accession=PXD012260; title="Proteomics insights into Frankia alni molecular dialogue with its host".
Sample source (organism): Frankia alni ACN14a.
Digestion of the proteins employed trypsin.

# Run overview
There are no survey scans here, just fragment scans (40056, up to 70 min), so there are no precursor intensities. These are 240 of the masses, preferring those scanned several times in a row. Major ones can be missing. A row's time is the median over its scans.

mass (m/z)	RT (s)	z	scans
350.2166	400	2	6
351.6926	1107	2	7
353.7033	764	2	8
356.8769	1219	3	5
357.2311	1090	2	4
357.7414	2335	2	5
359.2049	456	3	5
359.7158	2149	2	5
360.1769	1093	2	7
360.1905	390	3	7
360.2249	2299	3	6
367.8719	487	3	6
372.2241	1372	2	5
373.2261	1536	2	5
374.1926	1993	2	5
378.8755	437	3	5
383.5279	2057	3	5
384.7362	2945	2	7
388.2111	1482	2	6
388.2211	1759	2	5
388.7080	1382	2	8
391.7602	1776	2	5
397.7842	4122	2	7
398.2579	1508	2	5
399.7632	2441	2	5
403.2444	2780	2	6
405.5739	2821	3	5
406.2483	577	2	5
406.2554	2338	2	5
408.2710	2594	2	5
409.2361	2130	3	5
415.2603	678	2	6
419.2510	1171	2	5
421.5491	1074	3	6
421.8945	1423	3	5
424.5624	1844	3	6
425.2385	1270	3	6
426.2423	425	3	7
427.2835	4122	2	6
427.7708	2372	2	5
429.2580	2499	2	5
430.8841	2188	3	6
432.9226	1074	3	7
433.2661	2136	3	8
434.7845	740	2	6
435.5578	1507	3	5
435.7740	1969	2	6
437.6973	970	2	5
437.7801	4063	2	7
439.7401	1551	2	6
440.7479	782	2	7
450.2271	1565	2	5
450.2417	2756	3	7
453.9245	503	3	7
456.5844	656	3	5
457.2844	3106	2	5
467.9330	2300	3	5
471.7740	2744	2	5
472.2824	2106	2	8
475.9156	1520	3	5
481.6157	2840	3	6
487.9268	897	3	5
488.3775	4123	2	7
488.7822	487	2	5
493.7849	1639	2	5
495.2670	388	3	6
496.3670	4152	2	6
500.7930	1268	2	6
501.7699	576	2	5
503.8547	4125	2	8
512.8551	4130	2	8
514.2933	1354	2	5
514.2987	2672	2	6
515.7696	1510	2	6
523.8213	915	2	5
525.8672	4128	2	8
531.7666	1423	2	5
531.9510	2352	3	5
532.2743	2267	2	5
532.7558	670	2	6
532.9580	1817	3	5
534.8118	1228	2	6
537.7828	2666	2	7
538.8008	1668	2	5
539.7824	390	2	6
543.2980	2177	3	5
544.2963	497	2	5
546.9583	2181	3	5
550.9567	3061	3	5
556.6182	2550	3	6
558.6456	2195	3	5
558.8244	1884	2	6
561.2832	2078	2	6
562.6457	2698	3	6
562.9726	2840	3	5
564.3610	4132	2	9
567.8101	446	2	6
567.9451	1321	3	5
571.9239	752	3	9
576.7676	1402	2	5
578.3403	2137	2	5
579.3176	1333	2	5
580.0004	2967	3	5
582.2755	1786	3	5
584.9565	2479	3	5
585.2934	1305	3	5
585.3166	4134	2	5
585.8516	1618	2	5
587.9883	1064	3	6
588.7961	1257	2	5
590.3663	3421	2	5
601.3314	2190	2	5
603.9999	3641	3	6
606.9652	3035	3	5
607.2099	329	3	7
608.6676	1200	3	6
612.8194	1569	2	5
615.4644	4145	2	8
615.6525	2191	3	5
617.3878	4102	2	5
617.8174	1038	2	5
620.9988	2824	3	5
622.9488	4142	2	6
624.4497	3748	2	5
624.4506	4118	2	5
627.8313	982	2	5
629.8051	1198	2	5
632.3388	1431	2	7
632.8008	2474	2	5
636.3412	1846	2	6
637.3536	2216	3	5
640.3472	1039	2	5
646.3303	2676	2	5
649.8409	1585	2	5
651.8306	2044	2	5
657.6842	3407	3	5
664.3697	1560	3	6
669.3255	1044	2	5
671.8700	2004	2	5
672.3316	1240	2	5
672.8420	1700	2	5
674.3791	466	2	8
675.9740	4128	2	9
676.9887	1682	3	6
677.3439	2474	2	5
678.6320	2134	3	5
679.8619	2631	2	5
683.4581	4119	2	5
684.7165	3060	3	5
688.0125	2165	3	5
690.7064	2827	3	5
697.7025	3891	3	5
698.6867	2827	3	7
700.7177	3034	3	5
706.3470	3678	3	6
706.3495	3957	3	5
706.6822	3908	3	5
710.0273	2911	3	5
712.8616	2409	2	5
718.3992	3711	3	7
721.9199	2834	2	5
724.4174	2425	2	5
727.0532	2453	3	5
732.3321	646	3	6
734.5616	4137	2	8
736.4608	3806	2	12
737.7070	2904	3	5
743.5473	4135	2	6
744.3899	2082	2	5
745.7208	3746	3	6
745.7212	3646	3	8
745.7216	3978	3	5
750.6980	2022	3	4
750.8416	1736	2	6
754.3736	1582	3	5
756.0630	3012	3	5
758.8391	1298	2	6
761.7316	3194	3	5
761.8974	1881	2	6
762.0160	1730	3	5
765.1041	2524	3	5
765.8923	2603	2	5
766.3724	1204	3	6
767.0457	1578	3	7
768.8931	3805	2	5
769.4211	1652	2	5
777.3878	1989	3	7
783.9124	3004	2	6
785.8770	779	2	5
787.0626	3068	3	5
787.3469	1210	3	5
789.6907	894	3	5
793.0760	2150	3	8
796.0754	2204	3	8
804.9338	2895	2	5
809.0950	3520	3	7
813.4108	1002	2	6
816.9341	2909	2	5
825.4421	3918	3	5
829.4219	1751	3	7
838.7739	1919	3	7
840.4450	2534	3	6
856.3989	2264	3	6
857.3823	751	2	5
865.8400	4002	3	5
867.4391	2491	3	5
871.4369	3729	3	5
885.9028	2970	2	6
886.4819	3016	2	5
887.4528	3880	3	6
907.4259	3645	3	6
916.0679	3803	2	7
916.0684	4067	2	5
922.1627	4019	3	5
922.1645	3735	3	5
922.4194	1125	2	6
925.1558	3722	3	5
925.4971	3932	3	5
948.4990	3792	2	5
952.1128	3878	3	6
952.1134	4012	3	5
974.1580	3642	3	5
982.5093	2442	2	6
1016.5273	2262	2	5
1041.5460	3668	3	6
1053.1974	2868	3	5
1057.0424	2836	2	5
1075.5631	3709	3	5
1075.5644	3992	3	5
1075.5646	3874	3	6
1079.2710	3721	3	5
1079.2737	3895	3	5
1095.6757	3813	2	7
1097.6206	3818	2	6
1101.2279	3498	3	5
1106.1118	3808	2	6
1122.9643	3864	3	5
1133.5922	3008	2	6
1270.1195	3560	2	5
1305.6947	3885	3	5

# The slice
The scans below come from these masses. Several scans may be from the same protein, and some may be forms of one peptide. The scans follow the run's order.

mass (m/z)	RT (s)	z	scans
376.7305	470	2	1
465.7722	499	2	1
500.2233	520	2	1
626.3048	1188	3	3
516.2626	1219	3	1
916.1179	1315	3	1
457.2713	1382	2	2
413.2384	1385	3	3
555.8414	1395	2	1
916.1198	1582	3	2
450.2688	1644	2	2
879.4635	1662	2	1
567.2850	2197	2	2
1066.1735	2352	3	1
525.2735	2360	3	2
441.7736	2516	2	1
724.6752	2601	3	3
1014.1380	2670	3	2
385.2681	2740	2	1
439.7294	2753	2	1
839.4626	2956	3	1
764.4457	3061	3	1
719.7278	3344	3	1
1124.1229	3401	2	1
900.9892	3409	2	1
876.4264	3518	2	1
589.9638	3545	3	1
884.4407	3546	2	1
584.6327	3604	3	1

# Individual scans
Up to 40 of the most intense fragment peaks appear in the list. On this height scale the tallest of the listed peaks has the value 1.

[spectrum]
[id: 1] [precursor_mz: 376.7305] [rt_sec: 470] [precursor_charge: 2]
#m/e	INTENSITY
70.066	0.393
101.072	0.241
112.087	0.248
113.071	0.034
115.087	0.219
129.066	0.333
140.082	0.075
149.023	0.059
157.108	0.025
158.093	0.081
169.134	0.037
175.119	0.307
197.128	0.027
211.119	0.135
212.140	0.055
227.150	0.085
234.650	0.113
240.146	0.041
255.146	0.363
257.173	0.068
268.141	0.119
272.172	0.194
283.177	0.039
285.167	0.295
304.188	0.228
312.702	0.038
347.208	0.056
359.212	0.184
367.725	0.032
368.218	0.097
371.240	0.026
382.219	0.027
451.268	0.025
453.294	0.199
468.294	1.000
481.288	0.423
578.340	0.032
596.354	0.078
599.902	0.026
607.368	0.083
Call: RPAGVPR
Assignment confidence: unlikely
Lower-ranked matches: RPAGPVR (unlikely)
The order of two neighbouring residues is in doubt.
Ions assigned for the first candidate: 175.119 y1; 272.172 y2; 371.240 y3; 596.354 y6; 382.219 b4; 481.288 b5; 578.340 b6; 157.108 y1-18; 158.093 y1-17; 255.146 y2-17; 453.294 a5; 367.725 precursor-18^2; 368.218 precursor-17^2; 70.066 Imm-P; 112.087 Imm-R-17

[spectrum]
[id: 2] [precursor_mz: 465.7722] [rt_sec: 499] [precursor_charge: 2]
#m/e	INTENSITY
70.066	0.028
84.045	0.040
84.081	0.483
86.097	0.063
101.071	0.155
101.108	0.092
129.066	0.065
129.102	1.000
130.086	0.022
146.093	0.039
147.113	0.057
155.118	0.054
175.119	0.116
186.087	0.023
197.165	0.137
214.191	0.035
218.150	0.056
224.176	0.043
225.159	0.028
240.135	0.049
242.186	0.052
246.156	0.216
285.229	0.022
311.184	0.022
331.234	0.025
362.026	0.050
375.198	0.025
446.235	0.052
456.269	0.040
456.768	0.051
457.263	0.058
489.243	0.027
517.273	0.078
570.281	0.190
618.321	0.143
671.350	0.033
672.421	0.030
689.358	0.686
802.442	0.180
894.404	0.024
Call: KIATAAAER
Assignment confidence: confident
Ions assigned: 175.119 y1; 375.198 y3; 446.235 y4; 517.273 y5; 618.321 y6; 689.358 y7; 802.442 y8; 242.186 b2; 671.350 y7-18; 224.176 b2-18; 225.159 b2-17; 101.108 a1; 214.191 a2; 285.229 a3; 456.768 precursor-18^2; 457.263 precursor-17^2; 84.045 Imm-E-18; 84.081 Imm-K-17; 86.097 Imm-L/I

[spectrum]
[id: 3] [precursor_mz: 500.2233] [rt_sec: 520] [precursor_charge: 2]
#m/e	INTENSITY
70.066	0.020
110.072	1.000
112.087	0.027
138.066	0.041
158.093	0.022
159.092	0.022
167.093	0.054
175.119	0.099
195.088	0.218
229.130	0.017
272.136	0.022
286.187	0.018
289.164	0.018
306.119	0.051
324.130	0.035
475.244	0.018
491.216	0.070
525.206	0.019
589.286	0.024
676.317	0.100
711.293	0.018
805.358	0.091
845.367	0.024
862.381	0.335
Call: HGESNWNR
Assignment confidence: confident
Ions assigned: 175.119 y1; 289.164 y2; 475.244 y3; 589.286 y4; 676.317 y5; 805.358 y6; 862.381 y7; 195.088 b2; 324.130 b3; 525.206 b5; 711.293 b6; 158.093 y1-17; 272.136 y2-17; 306.119 b3-18; 167.093 a2; 491.216 precursor-18^2; 110.072 Imm-H; 112.087 Imm-R-17; 159.092 Imm-W

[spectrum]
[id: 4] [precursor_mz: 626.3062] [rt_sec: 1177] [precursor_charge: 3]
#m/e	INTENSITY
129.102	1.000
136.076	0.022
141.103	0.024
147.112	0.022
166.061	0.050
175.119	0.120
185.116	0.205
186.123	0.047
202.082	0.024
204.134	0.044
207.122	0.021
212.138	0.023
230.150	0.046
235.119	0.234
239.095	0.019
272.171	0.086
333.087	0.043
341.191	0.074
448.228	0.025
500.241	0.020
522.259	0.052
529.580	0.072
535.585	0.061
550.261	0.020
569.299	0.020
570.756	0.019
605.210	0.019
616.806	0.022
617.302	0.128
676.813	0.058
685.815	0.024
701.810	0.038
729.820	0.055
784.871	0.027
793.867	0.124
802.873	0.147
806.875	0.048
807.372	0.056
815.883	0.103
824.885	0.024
Call: no confident match

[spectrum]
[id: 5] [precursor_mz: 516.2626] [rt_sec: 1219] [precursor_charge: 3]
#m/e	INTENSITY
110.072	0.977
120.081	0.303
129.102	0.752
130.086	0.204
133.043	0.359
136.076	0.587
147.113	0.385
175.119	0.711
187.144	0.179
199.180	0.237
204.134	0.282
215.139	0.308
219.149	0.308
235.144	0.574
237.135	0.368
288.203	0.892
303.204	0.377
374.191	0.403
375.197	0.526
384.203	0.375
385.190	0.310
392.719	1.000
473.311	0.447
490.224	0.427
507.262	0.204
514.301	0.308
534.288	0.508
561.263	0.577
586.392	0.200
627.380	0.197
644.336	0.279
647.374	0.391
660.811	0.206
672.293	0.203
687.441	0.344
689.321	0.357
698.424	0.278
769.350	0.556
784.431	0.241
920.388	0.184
Call: KIGNTLAC[Carbamidomethyl]QADAER
Assignment confidence: probable
Ions assigned: 175.119 y1; 375.197 y3; 490.224 y4; 561.263 y5; 689.321 y6; 920.388 y8; 514.301 b5; 627.380 b6; 698.424 b7; 672.293 y6-17; 133.043 Imm-C(cam)
Another precursor seems to contribute: VHHPTNTATIGIVGK (3+, m/z 515.62): 147.113 y1; 204.134 y2; 237.135 b2; 303.204 y3; 374.191 b3; 473.311 y5; 586.392 y6; 687.441 y7

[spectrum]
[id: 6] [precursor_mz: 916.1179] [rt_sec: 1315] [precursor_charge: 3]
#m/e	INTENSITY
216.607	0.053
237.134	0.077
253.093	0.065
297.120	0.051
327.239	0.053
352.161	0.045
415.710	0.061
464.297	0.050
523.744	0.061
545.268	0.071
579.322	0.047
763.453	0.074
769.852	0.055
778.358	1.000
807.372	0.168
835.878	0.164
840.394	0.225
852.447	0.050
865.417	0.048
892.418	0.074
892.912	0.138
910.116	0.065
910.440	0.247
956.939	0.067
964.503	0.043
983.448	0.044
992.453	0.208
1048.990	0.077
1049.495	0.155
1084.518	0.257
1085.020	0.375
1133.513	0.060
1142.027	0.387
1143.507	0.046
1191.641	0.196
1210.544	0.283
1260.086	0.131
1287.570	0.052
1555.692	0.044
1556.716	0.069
Call: KVVHDAIAEIDGVHSESEGEEPSRR
Assignment confidence: confident
Ions assigned: 415.710 y7^2; 523.744 y9^2; 1555.692 y14; 778.358 y14^2; 835.878 y15^2; 892.418 y16^2; 956.939 y17^2; 992.453 y18^2; 1048.990 y19^2; 1084.518 y20^2; 1142.027 y21^2; 1210.544 y22^2; 807.372 y22^3; 1260.086 y23^2; 840.394 y23^3; 327.239 b3; 464.297 b4; 579.322 b5; 763.453 b7; 1191.641 b11; 769.852 y14-17^2; 983.448 y18-18^2; 1133.513 y21-17^2; 910.116 precursor-18^3; 910.440 precursor-17^3; 237.134 int(VH); 253.093 int(HD); 352.161 int(VHD); 892.912 y16^2 M+1; 1049.495 y19^2 M+1; 1085.020 y20^2 M+1

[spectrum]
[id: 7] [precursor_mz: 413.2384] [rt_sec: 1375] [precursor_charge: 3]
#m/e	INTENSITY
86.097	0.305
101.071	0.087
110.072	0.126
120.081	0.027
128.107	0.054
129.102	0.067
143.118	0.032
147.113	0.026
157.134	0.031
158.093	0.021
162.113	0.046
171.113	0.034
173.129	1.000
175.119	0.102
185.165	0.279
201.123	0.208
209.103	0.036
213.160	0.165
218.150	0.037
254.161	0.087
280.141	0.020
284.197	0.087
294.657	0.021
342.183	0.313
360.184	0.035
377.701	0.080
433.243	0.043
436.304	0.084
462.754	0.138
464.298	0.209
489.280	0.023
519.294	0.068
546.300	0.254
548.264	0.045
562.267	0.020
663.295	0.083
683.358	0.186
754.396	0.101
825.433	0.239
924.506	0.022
Call: TVLVAAHGNSLR
Assignment confidence: confident
Ions assigned: 175.119 y1; 489.280 y4; 546.300 y5; 683.358 y6; 342.183 y6^2; 754.396 y7; 377.701 y7^2; 825.433 y8; 924.506 y9; 462.754 y9^2; 519.294 y10^2; 201.123 b2; 158.093 y1-17; 173.129 a2; 143.118 int(VA-28); 171.113 int(VA); 185.165 int(VL-28); 209.103 int(AH); 213.160 int(VL); 280.141 int(AAH); 284.197 int(LVA); 86.097 Imm-L/I; 110.072 Imm-H
Another precursor seems to contribute: RPPLLDDSGAAK (3+, m/z 413.90): 147.113 y1; 218.150 y2; 254.161 b2; 433.243 y5; 464.298 b4; 548.264 y6; 663.295 y7

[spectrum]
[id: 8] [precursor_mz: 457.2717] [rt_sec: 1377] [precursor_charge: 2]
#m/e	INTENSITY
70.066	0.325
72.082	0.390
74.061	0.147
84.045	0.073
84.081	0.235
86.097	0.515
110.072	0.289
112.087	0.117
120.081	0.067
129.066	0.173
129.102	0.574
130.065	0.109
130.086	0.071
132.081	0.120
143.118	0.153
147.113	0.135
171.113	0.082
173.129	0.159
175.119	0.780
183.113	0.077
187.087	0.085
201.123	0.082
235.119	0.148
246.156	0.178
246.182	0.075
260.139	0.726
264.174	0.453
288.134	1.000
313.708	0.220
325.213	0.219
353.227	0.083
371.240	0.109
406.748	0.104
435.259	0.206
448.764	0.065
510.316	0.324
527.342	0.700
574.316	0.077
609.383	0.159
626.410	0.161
Call: TWVPVRR
Assignment confidence: confident
Ions assigned: 175.119 y1; 527.342 y4; 264.174 y4^2; 626.410 y5; 313.708 y5^2; 406.748 y6^2; 288.134 b2; 510.316 y4-17; 609.383 y5-17; 74.061 a1; 260.139 a2; 448.764 precursor-17^2; 353.227 int(PVR); 70.066 Imm-P; 72.082 Imm-V; 112.087 Imm-R-17

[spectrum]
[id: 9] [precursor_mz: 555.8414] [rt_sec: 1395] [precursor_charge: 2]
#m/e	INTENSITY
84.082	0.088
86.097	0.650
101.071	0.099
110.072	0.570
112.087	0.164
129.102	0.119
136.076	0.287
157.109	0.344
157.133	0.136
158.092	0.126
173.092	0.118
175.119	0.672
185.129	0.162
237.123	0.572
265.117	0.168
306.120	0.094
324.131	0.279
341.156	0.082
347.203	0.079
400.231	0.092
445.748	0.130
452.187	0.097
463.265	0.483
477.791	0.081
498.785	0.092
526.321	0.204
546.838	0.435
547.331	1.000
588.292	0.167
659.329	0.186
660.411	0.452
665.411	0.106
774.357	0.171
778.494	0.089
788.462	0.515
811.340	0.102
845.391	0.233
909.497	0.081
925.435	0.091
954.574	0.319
Call: RPAAVVAIASR
Assignment confidence: probable
Ions assigned: 175.119 y1; 954.574 y10; 477.791 y10^2; 665.411 b7; 778.494 b8; 157.109 y1-18; 158.092 y1-17; 546.838 precursor-18^2; 547.331 precursor-17^2; 86.097 Imm-L/I; 112.087 Imm-R-17

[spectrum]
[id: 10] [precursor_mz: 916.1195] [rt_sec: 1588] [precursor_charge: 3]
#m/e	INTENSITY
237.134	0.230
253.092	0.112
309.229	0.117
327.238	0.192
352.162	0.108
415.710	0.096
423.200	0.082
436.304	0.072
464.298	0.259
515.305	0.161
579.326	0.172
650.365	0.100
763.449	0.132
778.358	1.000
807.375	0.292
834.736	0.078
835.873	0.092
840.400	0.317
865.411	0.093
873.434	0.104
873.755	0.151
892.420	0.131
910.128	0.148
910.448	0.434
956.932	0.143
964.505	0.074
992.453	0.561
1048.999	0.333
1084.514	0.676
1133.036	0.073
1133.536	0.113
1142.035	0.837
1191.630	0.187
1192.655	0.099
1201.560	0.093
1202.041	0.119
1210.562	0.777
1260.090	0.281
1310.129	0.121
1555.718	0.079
Same precursor as scan 6, but 5 min later. Shared peaks include that scan's y18^2, y19^2, y20^2, y21^2, y22^2, y22^3, y23^2 and y23^3.
Call: KVVHDAIAEIDGVHSESEGEEPSRR
Assignment confidence: confident
Ions assigned: 515.305 y4; 415.710 y7^2; 1555.718 y14; 778.358 y14^2; 835.873 y15^2; 892.420 y16^2; 956.932 y17^2; 992.453 y18^2; 1048.999 y19^2; 1084.514 y20^2; 1142.035 y21^2; 1210.562 y22^2; 807.375 y22^3; 1260.090 y23^2; 840.400 y23^3; 327.238 b3; 464.298 b4; 579.326 b5; 650.365 b6; 763.449 b7; 1191.630 b11; 1133.036 y21-18^2; 1201.560 y22-18^2; 1202.041 y22-17^2; 309.229 b3-18; 436.304 a4; 910.448 precursor-17^3; 237.134 int(VH); 253.092 int(HD); 352.162 int(VHD); 423.200 int(VHDA); 1133.536 y21-18^2 M+1

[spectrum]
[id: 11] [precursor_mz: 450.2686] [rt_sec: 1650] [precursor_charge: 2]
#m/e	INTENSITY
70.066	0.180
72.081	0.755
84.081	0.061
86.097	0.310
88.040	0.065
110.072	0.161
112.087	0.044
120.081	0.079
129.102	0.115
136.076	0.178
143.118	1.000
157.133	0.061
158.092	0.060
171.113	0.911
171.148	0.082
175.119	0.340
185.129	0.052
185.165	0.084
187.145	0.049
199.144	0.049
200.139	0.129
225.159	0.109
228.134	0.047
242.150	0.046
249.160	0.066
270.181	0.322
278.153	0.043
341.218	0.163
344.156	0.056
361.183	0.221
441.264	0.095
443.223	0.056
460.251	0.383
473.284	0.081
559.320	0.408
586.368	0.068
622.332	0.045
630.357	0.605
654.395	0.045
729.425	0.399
Call: AVVAVVGER
Assignment confidence: confident
Ions assigned: 175.119 y1; 361.183 y3; 460.251 y4; 559.320 y5; 630.357 y6; 729.425 y7; 171.113 b2; 270.181 b3; 341.218 b4; 158.092 y1-17; 344.156 y3-17; 443.223 y4-17; 143.118 a2; 441.264 precursor-18^2; 171.148 int(VV-28); 199.144 int(VV); 72.081 Imm-V; 112.087 Imm-R-17

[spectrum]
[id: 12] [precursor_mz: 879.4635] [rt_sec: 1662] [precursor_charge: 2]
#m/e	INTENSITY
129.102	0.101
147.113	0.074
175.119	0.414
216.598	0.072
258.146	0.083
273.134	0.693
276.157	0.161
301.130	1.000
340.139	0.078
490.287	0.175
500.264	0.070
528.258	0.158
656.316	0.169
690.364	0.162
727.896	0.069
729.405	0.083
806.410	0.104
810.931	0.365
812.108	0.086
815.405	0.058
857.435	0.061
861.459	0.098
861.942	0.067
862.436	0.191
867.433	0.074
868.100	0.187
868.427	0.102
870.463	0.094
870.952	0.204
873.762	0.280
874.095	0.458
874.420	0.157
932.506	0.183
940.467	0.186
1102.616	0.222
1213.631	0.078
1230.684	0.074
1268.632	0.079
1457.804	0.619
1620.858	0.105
Call: HYGGLQGLNKAETLEK
Assignment confidence: confident
Ions assigned: 147.113 y1; 276.157 y2; 490.287 y4; 690.364 y6; 932.506 y8; 1102.616 y10; 1230.684 y11; 1457.804 y14; 729.405 y14^2; 1620.858 y15; 810.931 y15^2; 301.130 b2; 528.258 b5; 656.316 b6; 940.467 b9; 1268.632 b12; 806.410 b15^2; 129.102 y1-18; 258.146 y2-18; 1213.631 y11-17; 340.139 b3-18; 273.134 a2; 500.264 a5; 870.463 precursor-18^2; 870.952 precursor-17^2

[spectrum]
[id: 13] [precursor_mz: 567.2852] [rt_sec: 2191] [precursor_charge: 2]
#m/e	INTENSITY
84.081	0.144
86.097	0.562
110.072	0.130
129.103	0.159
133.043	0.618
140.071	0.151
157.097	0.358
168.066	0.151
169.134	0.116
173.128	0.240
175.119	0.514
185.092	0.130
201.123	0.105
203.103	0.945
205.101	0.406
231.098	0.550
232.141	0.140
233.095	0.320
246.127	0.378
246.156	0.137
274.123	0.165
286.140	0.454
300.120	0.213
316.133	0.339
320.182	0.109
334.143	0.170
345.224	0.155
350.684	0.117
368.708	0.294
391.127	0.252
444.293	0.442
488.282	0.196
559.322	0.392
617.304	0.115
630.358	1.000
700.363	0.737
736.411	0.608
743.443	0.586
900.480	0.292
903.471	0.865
Call: TEC[Carbamidomethyl]LADVVAR
Assignment confidence: confident
Ions assigned: 175.119 y1; 246.156 y2; 345.224 y3; 444.293 y4; 559.322 y5; 630.358 y6; 743.443 y7; 903.471 y8; 231.098 b2; 391.127 b3; 203.103 a2; 246.127 int(C[Carbamidomethyl]L-28); 274.123 int(C[Carbamidomethyl]L); 286.140 int(ADV); 86.097 Imm-L/I; 133.043 Imm-C(cam)

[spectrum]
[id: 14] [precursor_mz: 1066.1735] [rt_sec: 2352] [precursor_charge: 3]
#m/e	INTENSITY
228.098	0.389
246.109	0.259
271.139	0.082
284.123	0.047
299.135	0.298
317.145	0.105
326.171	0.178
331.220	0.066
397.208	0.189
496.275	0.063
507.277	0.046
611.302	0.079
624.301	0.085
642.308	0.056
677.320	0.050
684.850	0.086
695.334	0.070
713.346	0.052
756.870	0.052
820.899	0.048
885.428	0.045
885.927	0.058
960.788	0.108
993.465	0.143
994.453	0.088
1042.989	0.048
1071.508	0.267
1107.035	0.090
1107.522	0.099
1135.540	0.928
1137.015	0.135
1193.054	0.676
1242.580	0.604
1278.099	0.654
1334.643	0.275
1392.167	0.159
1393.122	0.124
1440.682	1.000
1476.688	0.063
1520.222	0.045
Call: TGSAPDLAVDGAGVSEEQGSPEEAGLSPQERR
Assignment confidence: confident
Ions assigned: 331.220 y2; 507.277 y9^2; 684.850 y12^2; 756.870 y14^2; 820.899 y15^2; 885.428 y16^2; 993.465 y18^2; 1042.989 y19^2; 1071.508 y20^2; 1107.035 y21^2; 1135.540 y22^2; 1193.054 y23^2; 1242.580 y24^2; 1278.099 y25^2; 1334.643 y26^2; 1392.167 y27^2; 1440.682 y28^2; 246.109 b3; 317.145 b4; 642.308 b7; 713.346 b8; 228.098 b3-18; 299.135 b4-18; 624.301 b7-18; 695.334 b8-18; 284.123 int(APD); 326.171 int(PDL); 397.208 int(APDL); 496.275 int(PDLAV); 611.302 int(PDLAVD); 885.927 y16^2 M+1

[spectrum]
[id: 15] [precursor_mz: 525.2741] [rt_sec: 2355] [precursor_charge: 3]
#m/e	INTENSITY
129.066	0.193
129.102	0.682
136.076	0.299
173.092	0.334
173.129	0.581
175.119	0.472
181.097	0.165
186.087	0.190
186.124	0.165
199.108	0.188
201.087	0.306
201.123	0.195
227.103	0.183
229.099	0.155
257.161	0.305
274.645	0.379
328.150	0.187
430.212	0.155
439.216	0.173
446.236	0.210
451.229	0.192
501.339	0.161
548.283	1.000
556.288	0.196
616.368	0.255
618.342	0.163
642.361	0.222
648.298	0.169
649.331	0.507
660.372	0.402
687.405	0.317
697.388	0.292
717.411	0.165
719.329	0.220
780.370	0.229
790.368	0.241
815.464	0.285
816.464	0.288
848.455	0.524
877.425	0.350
Call: GKPETLAPMTPFER
Assignment confidence: confident
Ions assigned: 175.119 y1; 451.229 y3; 548.283 y4; 274.645 y4^2; 649.331 y5; 780.370 y6; 877.425 y7; 439.216 y7^2; 186.124 b2; 697.388 b7; 430.212 y7-18^2; 328.150 int(PET)
Another precursor seems to contribute: KPIYASVGAADLAVAK (3+, m/z 525.31): 501.339 y5; 616.368 y6; 660.372 b6; 687.405 y7; 815.464 y9; 816.464 b8

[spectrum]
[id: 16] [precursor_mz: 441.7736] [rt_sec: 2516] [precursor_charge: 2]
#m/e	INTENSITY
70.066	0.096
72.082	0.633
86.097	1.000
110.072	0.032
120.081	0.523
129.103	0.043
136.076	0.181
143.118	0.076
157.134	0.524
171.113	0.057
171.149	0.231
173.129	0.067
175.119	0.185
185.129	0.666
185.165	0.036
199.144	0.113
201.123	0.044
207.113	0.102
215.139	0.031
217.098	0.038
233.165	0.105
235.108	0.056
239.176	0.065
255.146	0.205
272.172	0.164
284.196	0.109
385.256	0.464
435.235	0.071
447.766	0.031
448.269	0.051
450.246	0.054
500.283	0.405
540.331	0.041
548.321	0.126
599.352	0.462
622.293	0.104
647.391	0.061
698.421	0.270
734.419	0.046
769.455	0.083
Call: LAVVDLPR
Assignment confidence: confident
Ions assigned: 175.119 y1; 272.172 y2; 385.256 y3; 500.283 y4; 599.352 y5; 698.421 y6; 769.455 y7; 185.129 b2; 284.196 b3; 255.146 y2-17; 157.134 a2; 143.118 int(AV-28); 171.113 int(AV); 171.149 int(VV-28); 199.144 int(VV); 70.066 Imm-P; 72.082 Imm-V; 86.097 Imm-L/I

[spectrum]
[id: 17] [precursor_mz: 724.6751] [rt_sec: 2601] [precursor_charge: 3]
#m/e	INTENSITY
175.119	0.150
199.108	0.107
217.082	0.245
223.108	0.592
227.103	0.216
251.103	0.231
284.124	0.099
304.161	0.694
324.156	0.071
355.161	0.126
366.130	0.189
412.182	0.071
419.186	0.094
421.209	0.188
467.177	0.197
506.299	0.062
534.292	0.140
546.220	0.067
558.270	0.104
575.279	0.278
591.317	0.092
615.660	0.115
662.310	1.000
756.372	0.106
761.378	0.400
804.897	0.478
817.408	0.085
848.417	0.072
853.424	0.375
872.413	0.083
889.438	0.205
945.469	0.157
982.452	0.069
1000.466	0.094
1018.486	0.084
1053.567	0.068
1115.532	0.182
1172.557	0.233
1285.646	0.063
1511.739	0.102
Call: SYDTPPPEIGPEQVSGVDER
Assignment confidence: confident
Ions assigned: 175.119 y1; 304.161 y2; 419.186 y3; 575.279 y5; 662.310 y6; 761.378 y7; 889.438 y8; 1018.486 y9; 1115.532 y10; 558.270 y10^2; 1172.557 y11; 1285.646 y12; 1511.739 y14; 756.372 y14^2; 804.897 y15^2; 853.424 y16^2; 251.103 b2; 366.130 b3; 467.177 b4; 1000.466 b9; 872.413 y8-17; 546.220 b5-18; 982.452 b9-18; 223.108 a2; 199.108 int(TP); 217.082 int(DT); 227.103 int(PE); 284.124 int(GPE); 324.156 int(PPE); 355.161 int(PEQ); 412.182 int(GPEQ); 421.209 int(PPPE); 534.292 int(PPPEI); 591.317 int(PPPEIG)

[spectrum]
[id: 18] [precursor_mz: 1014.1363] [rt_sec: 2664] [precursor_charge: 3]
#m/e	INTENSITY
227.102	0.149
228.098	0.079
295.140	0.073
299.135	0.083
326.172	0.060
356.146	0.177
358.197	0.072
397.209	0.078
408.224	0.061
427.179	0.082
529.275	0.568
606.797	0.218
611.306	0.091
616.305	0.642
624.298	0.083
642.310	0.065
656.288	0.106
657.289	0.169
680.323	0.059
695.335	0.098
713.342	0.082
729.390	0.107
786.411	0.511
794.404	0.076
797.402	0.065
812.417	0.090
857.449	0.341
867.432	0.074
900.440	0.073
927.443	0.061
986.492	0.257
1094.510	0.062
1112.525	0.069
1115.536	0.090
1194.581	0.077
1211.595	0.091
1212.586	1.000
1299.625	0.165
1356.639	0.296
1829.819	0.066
Relative to scan 14, this peptide measures about 156.11 Da lighter. The peaks in common include that scan's b7 and b8. Moved by the same mass, divided by the ion's charge: scan 14's y12^2 to 606.797 (y11^2 here).
Call: TGSAPDLAVDGAGVSEEQGSPEEAGLSPQER
Assignment confidence: confident
Ions assigned: 529.275 y4; 616.305 y5; 729.390 y6; 786.411 y7; 857.449 y8; 986.492 y9; 1115.536 y10; 1212.586 y11; 606.797 y11^2; 1299.625 y12; 1356.639 y13; 1829.819 y17; 642.310 b7; 713.342 b8; 812.417 b9; 927.443 b10; 1112.525 b13; 1211.595 b14; 1194.581 y11-18; 228.098 b3-18; 299.135 b4-18; 624.298 b7-18; 695.335 b8-18; 794.404 b9-18; 1094.510 b13-18; 227.102 int(PE); 326.172 int(PDL); 356.146 int(PEE); 397.209 int(APDL); 611.306 int(PDLAVD)

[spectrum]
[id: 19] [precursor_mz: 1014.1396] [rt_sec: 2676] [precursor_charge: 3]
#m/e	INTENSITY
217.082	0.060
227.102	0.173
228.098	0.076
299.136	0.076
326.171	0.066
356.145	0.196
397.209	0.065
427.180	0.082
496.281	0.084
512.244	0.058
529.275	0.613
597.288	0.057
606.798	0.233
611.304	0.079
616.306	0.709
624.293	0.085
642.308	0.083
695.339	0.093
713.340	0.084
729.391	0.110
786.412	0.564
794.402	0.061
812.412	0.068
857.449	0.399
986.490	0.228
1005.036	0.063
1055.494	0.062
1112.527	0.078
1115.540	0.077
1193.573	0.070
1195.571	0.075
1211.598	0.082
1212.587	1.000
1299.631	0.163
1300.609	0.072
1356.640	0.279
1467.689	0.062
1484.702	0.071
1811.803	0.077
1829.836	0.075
Same precursor as scan 18 and at about the same time. Recurring here: that scan's y8, y9, y10, y11, y11^2, y12, y13 and y17.
Call: TGSAPDLAVDGAGVSEEQGSPEEAGLSPQER
Assignment confidence: confident
Ions assigned: 529.275 y4; 616.306 y5; 729.391 y6; 786.412 y7; 857.449 y8; 986.490 y9; 1115.540 y10; 1212.587 y11; 606.798 y11^2; 1299.631 y12; 1356.640 y13; 1484.702 y14; 1829.836 y17; 642.308 b7; 713.340 b8; 812.412 b9; 1055.494 b12; 1112.527 b13; 1211.598 b14; 512.244 y4-17; 1195.571 y11-17; 1467.689 y14-17; 228.098 b3-18; 299.136 b4-18; 624.293 b7-18; 695.339 b8-18; 794.402 b9-18; 1193.573 b14-18; 1811.803 b20-17; 217.082 int(SE); 227.102 int(PE); 326.171 int(PDL); 356.145 int(PEE); 397.209 int(APDL); 427.180 int(PEEA); 496.281 int(PDLAV); 597.288 int(PEEAGL); 611.304 int(PDLAVD)

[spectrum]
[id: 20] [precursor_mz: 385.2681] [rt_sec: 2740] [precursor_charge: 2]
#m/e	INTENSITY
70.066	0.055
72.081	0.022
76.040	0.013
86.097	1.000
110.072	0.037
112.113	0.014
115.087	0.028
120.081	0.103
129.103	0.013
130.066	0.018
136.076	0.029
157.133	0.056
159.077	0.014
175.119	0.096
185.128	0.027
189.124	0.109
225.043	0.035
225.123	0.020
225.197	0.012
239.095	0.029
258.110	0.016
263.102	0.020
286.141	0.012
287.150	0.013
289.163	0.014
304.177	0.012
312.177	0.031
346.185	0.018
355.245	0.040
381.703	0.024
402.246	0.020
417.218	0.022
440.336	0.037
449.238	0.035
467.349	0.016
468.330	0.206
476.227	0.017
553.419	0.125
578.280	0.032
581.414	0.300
Call: RVVILLG
Assignment confidence: probable
Ions assigned: 76.040 y1; 189.124 y2; 355.245 b3; 468.330 b4; 581.414 b5; 440.336 a4; 553.419 a5; 72.081 Imm-V; 86.097 Imm-L/I

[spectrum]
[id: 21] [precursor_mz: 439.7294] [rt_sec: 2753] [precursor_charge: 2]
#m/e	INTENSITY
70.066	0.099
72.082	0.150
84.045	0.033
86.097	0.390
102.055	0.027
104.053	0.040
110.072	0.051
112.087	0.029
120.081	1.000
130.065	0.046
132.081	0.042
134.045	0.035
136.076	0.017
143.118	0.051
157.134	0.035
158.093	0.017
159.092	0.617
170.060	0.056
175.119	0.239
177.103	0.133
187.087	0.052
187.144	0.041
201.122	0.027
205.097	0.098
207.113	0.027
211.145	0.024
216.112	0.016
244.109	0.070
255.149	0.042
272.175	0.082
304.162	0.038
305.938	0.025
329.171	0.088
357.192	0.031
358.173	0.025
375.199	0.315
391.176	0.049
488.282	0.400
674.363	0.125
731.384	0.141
Call: FGWLAER
Assignment confidence: confident
Ions assigned: 175.119 y1; 304.162 y2; 375.199 y3; 488.282 y4; 674.363 y5; 731.384 y6; 205.097 b2; 391.176 b3; 158.093 y1-17; 357.192 y3-18; 358.173 y3-17; 329.171 y5-17^2; 187.087 b2-18; 177.103 a2; 216.112 int(GW-28); 244.109 int(GW); 84.045 Imm-E-18; 86.097 Imm-L/I; 102.055 Imm-E; 112.087 Imm-R-17; 120.081 Imm-F; 159.092 Imm-W

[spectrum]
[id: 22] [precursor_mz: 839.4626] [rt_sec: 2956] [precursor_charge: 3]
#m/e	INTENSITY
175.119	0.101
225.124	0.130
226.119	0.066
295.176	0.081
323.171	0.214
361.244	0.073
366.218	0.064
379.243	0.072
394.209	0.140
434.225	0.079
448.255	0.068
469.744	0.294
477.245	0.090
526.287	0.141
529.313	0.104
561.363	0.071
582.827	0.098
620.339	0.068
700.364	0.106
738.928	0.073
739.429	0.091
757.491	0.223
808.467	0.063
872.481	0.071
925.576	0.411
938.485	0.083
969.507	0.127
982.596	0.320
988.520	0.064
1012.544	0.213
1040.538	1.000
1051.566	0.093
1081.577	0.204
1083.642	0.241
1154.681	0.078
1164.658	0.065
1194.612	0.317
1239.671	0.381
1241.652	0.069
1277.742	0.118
Call: [Acetyl]-TVVDSRPTAAPGPAATGPAPVTVTLK
Assignment confidence: probable
Ions assigned: 361.244 y3; 561.363 y5; 757.491 y7; 379.243 y7^2; 925.576 y9; 982.596 y10; 1083.642 y11; 1154.681 y12; 738.928 y16^2; 700.364 b6; 969.507 b9; 1040.538 b10; 1194.612 b12; 225.124 b2-18; 1012.544 a10; 226.119 int(APG); 323.171 int(APGP); 394.209 int(PGPAA); 739.429 y16^2 M+1

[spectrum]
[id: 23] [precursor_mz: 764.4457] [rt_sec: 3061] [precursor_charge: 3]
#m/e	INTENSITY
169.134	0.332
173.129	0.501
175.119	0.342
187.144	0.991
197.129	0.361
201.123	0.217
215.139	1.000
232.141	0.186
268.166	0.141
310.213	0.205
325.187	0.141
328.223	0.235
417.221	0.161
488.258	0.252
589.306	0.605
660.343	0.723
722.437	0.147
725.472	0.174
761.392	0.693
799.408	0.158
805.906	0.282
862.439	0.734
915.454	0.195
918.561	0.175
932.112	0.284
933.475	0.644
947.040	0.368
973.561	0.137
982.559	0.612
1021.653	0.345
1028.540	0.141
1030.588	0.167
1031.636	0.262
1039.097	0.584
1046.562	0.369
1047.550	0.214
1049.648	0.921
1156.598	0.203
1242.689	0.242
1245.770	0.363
Call: TLIAGLRPQVPVLATTATANQR
Assignment confidence: confident
Ions assigned: 175.119 y1; 417.221 y3; 488.258 y4; 589.306 y5; 660.343 y6; 761.392 y7; 862.439 y8; 933.475 y9; 1046.562 y10; 1242.689 y12; 947.040 y18^2; 982.559 y19^2; 1039.097 y20^2; 215.139 b2; 328.223 b3; 725.472 b7; 1049.648 b10; 1245.770 b12; 1030.588 y20-17^2; 197.129 b2-18; 310.213 b3-18; 1031.636 b10-18; 187.144 a2; 1021.653 a10; 325.187 int(PQV)

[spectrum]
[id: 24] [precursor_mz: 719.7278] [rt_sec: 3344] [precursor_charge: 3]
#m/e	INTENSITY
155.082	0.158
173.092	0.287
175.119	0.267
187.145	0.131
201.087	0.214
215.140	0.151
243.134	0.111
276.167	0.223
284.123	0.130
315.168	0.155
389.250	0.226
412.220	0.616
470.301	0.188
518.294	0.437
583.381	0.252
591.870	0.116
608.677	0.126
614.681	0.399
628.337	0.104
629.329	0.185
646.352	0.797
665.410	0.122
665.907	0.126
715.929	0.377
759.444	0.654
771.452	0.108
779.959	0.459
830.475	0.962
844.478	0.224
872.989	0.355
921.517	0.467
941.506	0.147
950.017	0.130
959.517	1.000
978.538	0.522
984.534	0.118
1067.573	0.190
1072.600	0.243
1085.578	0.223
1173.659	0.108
Call: LDKLIGTGGETLEALQELTR
Assignment confidence: confident
Ions assigned: 175.119 y1; 276.167 y2; 389.250 y3; 518.294 y4; 646.352 y5; 830.475 y7; 959.517 y8; 1072.600 y9; 1173.659 y10; 470.301 b4; 583.381 b5; 984.534 b10; 1085.578 b11; 941.506 b18^2; 628.337 y5-18; 629.329 y5-17; 315.168 y5-17^2; 1067.573 b11-18; 173.092 int(EA-28); 187.145 int(TL-28); 201.087 int(EA); 215.140 int(TL); 243.134 int(LE)

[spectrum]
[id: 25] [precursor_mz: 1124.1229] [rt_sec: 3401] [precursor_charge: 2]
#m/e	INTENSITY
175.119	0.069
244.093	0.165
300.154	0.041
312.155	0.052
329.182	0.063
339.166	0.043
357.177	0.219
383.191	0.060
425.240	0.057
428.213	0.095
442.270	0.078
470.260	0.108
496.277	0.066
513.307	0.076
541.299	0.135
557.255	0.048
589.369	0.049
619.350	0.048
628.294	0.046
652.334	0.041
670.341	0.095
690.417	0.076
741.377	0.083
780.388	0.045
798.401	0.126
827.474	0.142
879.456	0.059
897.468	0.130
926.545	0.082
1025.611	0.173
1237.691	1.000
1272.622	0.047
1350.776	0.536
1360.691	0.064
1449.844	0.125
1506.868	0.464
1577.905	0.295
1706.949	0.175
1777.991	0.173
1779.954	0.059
Call: GGELLAEAGVLPDVVHTSLLTR
Assignment confidence: confident
Ions assigned: 175.119 y1; 589.369 y5; 690.417 y6; 827.474 y7; 926.545 y8; 1025.611 y9; 1237.691 y11; 619.350 y11^2; 1350.776 y12; 1449.844 y13; 1506.868 y14; 1577.905 y15; 1706.949 y16; 1777.991 y17; 244.093 b3; 357.177 b4; 470.260 b5; 541.299 b6; 670.341 b7; 741.377 b8; 798.401 b9; 897.468 b10; 339.166 b4-18; 652.334 b7-18; 780.388 b9-18; 879.456 b10-18; 329.182 a4; 513.307 a6; 300.154 int(GEL); 312.155 int(PDV); 425.240 int(VLPD)

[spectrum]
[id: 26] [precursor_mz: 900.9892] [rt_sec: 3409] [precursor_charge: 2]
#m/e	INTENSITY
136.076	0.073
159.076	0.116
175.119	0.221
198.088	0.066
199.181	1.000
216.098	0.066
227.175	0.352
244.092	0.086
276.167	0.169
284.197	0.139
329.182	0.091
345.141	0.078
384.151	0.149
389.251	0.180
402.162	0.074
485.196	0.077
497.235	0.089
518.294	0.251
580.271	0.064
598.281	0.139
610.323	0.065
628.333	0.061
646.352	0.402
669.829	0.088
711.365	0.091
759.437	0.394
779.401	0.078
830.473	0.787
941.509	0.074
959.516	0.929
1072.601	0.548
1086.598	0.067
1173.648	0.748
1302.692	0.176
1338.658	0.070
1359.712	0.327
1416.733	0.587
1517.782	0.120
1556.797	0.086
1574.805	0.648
Compared with scan 24, this peptide measures about 356.20 Da lighter. The peaks in common include that scan's y2, y3, y4, y5, y7, y8, y9 and y10. Moved by the same mass: that scan's b10 to 628.333 (b7 here).
Call: LIGTGGETLEALQELTR
Assignment confidence: confident
Ions assigned: 175.119 y1; 276.167 y2; 389.251 y3; 518.294 y4; 646.352 y5; 759.437 y6; 830.473 y7; 959.516 y8; 1072.601 y9; 1173.648 y10; 1302.692 y11; 1359.712 y12; 1416.733 y13; 1517.782 y14; 1574.805 y15; 227.175 b2; 284.197 b3; 628.333 b7; 941.509 y8-18; 1556.797 y15-18; 610.323 b7-18; 711.365 b8-18; 199.181 a2; 159.076 int(GT); 198.088 int(GTG-18); 216.098 int(GTG); 244.092 int(GGE); 329.182 int(IGTG); 345.141 int(TGGE)

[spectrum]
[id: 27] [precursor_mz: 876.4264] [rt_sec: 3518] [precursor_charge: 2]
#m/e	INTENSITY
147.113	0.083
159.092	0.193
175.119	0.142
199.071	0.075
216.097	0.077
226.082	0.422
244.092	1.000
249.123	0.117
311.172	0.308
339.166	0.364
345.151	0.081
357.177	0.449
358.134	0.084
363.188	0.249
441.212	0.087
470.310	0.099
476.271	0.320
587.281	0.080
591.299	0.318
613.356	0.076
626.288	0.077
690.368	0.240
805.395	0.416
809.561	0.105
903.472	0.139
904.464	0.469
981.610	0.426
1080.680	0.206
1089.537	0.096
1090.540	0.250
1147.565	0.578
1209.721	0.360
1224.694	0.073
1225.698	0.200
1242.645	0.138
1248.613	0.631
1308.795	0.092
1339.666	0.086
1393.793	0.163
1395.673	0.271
Call: ENLFTGWVDVDLSEK
Assignment confidence: confident
Ions assigned: 147.113 y1; 363.188 y3; 476.271 y4; 591.299 y5; 690.368 y6; 805.395 y7; 904.464 y8; 1090.540 y9; 1147.565 y10; 1248.613 y11; 1395.673 y12; 244.092 b2; 357.177 b3; 226.082 b2-18; 339.166 b3-18; 587.281 b5-18; 216.097 a2; 249.123 int(FT); 159.092 Imm-W

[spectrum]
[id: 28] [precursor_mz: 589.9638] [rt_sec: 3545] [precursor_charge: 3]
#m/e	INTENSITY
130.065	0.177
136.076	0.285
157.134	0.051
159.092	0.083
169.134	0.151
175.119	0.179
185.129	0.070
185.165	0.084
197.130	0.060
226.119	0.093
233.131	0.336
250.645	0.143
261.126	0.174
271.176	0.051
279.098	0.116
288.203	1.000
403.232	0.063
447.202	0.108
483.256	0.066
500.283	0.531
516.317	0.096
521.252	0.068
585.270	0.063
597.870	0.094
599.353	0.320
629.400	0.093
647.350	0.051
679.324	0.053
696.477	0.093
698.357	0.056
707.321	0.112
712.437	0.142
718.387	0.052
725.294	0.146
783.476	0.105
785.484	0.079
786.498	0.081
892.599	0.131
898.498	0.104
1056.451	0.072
Call: M[Oxidation]LPYWYDAIVPDLR
Assignment confidence: confident
Ions assigned: 175.119 y1; 288.203 y2; 403.232 y3; 500.283 y4; 250.645 y4^2; 599.353 y5; 712.437 y6; 783.476 y7; 898.498 y8; 261.126 b2; 707.321 b5; 1056.451 b8; 271.176 y2-17; 483.256 y4-17; 197.130 b2-64; 233.131 a2; 679.324 a5; 157.134 int(AI-28); 185.129 int(AI); 279.098 int(YD); 447.202 int(PYW); 725.294 int(PYWYD); 136.076 Imm-Y; 159.092 Imm-W

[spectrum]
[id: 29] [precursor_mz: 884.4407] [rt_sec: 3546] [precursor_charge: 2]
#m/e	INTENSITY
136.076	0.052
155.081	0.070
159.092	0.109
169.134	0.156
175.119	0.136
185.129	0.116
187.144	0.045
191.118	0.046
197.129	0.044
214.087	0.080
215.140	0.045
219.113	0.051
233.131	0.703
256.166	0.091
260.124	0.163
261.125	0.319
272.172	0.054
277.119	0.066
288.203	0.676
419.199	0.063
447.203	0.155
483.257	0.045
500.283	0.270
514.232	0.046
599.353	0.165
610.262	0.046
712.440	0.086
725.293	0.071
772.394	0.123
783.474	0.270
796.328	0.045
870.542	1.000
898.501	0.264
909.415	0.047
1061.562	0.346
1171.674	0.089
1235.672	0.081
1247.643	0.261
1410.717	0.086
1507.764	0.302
Same neutral mass as scan 28, at another charge and at about the same time. Shared peaks include that scan's b2, y1, y2, y4, y5, y6, y7 and y8.
Call: M[Oxidation]LPYWYDAIVPDLR
Assignment confidence: confident
Ions assigned: 175.119 y1; 288.203 y2; 500.283 y4; 599.353 y5; 712.440 y6; 783.474 y7; 898.501 y8; 1061.562 y9; 1247.643 y10; 1410.717 y11; 1507.764 y12; 261.125 b2; 483.257 y4-17; 197.129 b2-64; 233.131 a2; 185.129 int(AI); 447.203 int(PYW); 725.293 int(PYWYD); 796.328 int(PYWYDA); 136.076 Imm-Y; 159.092 Imm-W

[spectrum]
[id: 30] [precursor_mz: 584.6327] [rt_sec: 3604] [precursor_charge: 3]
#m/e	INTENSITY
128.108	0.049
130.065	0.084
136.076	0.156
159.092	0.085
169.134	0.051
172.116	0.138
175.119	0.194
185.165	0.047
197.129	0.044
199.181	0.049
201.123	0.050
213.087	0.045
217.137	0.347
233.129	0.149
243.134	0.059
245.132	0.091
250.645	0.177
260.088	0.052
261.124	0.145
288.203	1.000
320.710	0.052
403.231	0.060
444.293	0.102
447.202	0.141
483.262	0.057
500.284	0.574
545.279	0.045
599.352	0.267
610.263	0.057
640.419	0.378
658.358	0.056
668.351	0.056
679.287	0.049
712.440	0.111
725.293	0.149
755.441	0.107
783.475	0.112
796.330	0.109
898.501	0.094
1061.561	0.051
Compared with scan 29, this peptide measures about 15.99 Da lighter. Recurring here: that scan's y1, y2, y4, y5, y6, y7, y8 and y9. Moved by the same mass: that scan's b2 to 245.132.
Call: MLPYWYDAIVPDLR
Assignment confidence: confident
Ions assigned: 175.119 y1; 288.203 y2; 403.231 y3; 500.284 y4; 250.645 y4^2; 599.352 y5; 712.440 y6; 783.475 y7; 898.501 y8; 1061.561 y9; 245.132 b2; 483.262 y4-17; 217.137 a2; 169.134 int(VP-28); 197.129 int(VP); 213.087 int(PD); 233.129 int(PY-28); 261.124 int(PY); 447.202 int(PYW); 610.263 int(PYWY); 725.293 int(PYWYD); 796.330 int(PYWYDA); 136.076 Imm-Y; 159.092 Imm-W

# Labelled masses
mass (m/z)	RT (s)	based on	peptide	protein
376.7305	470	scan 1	RPAGVPR (only a guess)	-
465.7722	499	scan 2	KIATAAAER	R3H domain-containing protein (Q0RAN8)
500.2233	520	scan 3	HGESNWNR	gpmA
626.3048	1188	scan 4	not assigned	-
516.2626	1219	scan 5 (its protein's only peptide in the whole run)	KIGNTLAC[Carbamidomethyl]QADAER	Acyltransferase (Q0RS22) (rests on one peptide)
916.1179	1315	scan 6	KVVHDAIAEIDGVHSESEGEEPSRR	R3H domain-containing protein (Q0RAN8)
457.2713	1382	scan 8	TWVPVRR	gpmA
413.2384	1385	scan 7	TVLVAAHGNSLR	gpmA
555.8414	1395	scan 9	RPAAVVAIASR	DNA 3'-5' helicase (Q0RRH2)
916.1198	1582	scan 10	KVVHDAIAEIDGVHSESEGEEPSRR	R3H domain-containing protein (Q0RAN8)
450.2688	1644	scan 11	AVVAVVGER	R3H domain-containing protein (Q0RAN8)
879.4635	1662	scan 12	HYGGLQGLNKAETLEK	gpmA
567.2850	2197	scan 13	TEC[Carbamidomethyl]LADVVAR	gpmA
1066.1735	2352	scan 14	TGSAPDLAVDGAGVSEEQGSPEEAGLSPQERR	R3H domain-containing protein (Q0RAN8)
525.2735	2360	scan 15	GKPETLAPMTPFER	R3H domain-containing protein (Q0RAN8)
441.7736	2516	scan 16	LAVVDLPR	DNA 3'-5' helicase (Q0RRH2)
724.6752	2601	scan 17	SYDTPPPEIGPEQVSGVDER	gpmA
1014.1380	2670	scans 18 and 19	TGSAPDLAVDGAGVSEEQGSPEEAGLSPQER	R3H domain-containing protein (Q0RAN8)
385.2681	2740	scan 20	RVVILLG	R3H domain-containing protein (Q0RAN8)
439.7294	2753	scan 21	FGWLAER	DNA 3'-5' helicase (Q0RRH2)
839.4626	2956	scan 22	[Acetyl]-TVVDSRPTAAPGPAATGPAPVTVTLK	sdhB
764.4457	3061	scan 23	TLIAGLRPQVPVLATTATANQR	DNA 3'-5' helicase (Q0RRH2)
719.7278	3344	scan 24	LDKLIGTGGETLEALQELTR	R3H domain-containing protein (Q0RAN8)
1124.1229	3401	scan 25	GGELLAEAGVLPDVVHTSLLTR	gpmA
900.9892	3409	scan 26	LIGTGGETLEALQELTR	R3H domain-containing protein (Q0RAN8)
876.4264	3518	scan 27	ENLFTGWVDVDLSEK	gpmA
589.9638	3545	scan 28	M[Oxidation]LPYWYDAIVPDLR	gpmA
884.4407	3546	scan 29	M[Oxidation]LPYWYDAIVPDLR	gpmA
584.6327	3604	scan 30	MLPYWYDAIVPDLR	gpmA

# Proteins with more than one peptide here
- Scans 2, 6, 10, 11, 14, 15, 18, 19, 20, 24 and 26: 9 peptides of R3H domain-containing protein (FRAAL6880, Q0RAN8). These scans cover residues 2-33, 70-98, 128-136 and 141-185 of its 185 residues.
- Scans 3, 7, 8, 12, 13, 17, 25, 27, 28, 29 and 30: 9 peptides of 2,3-bisphosphoglycerate-dependent phosphoglycerate mutase (gpmA, Q0RS35). These scans cover residues 9-31, 39-60, 75-81, 89-104, 116-135, 147-170 and 174-185 of its 244 residues.
- Scans 9, 16, 21 and 23: 4 peptides of DNA 3'-5' helicase (FRAAL1185, Q0RRH2). These scans cover residues 194-215, 268-275, 280-286 and 650-660 of its 766 residues.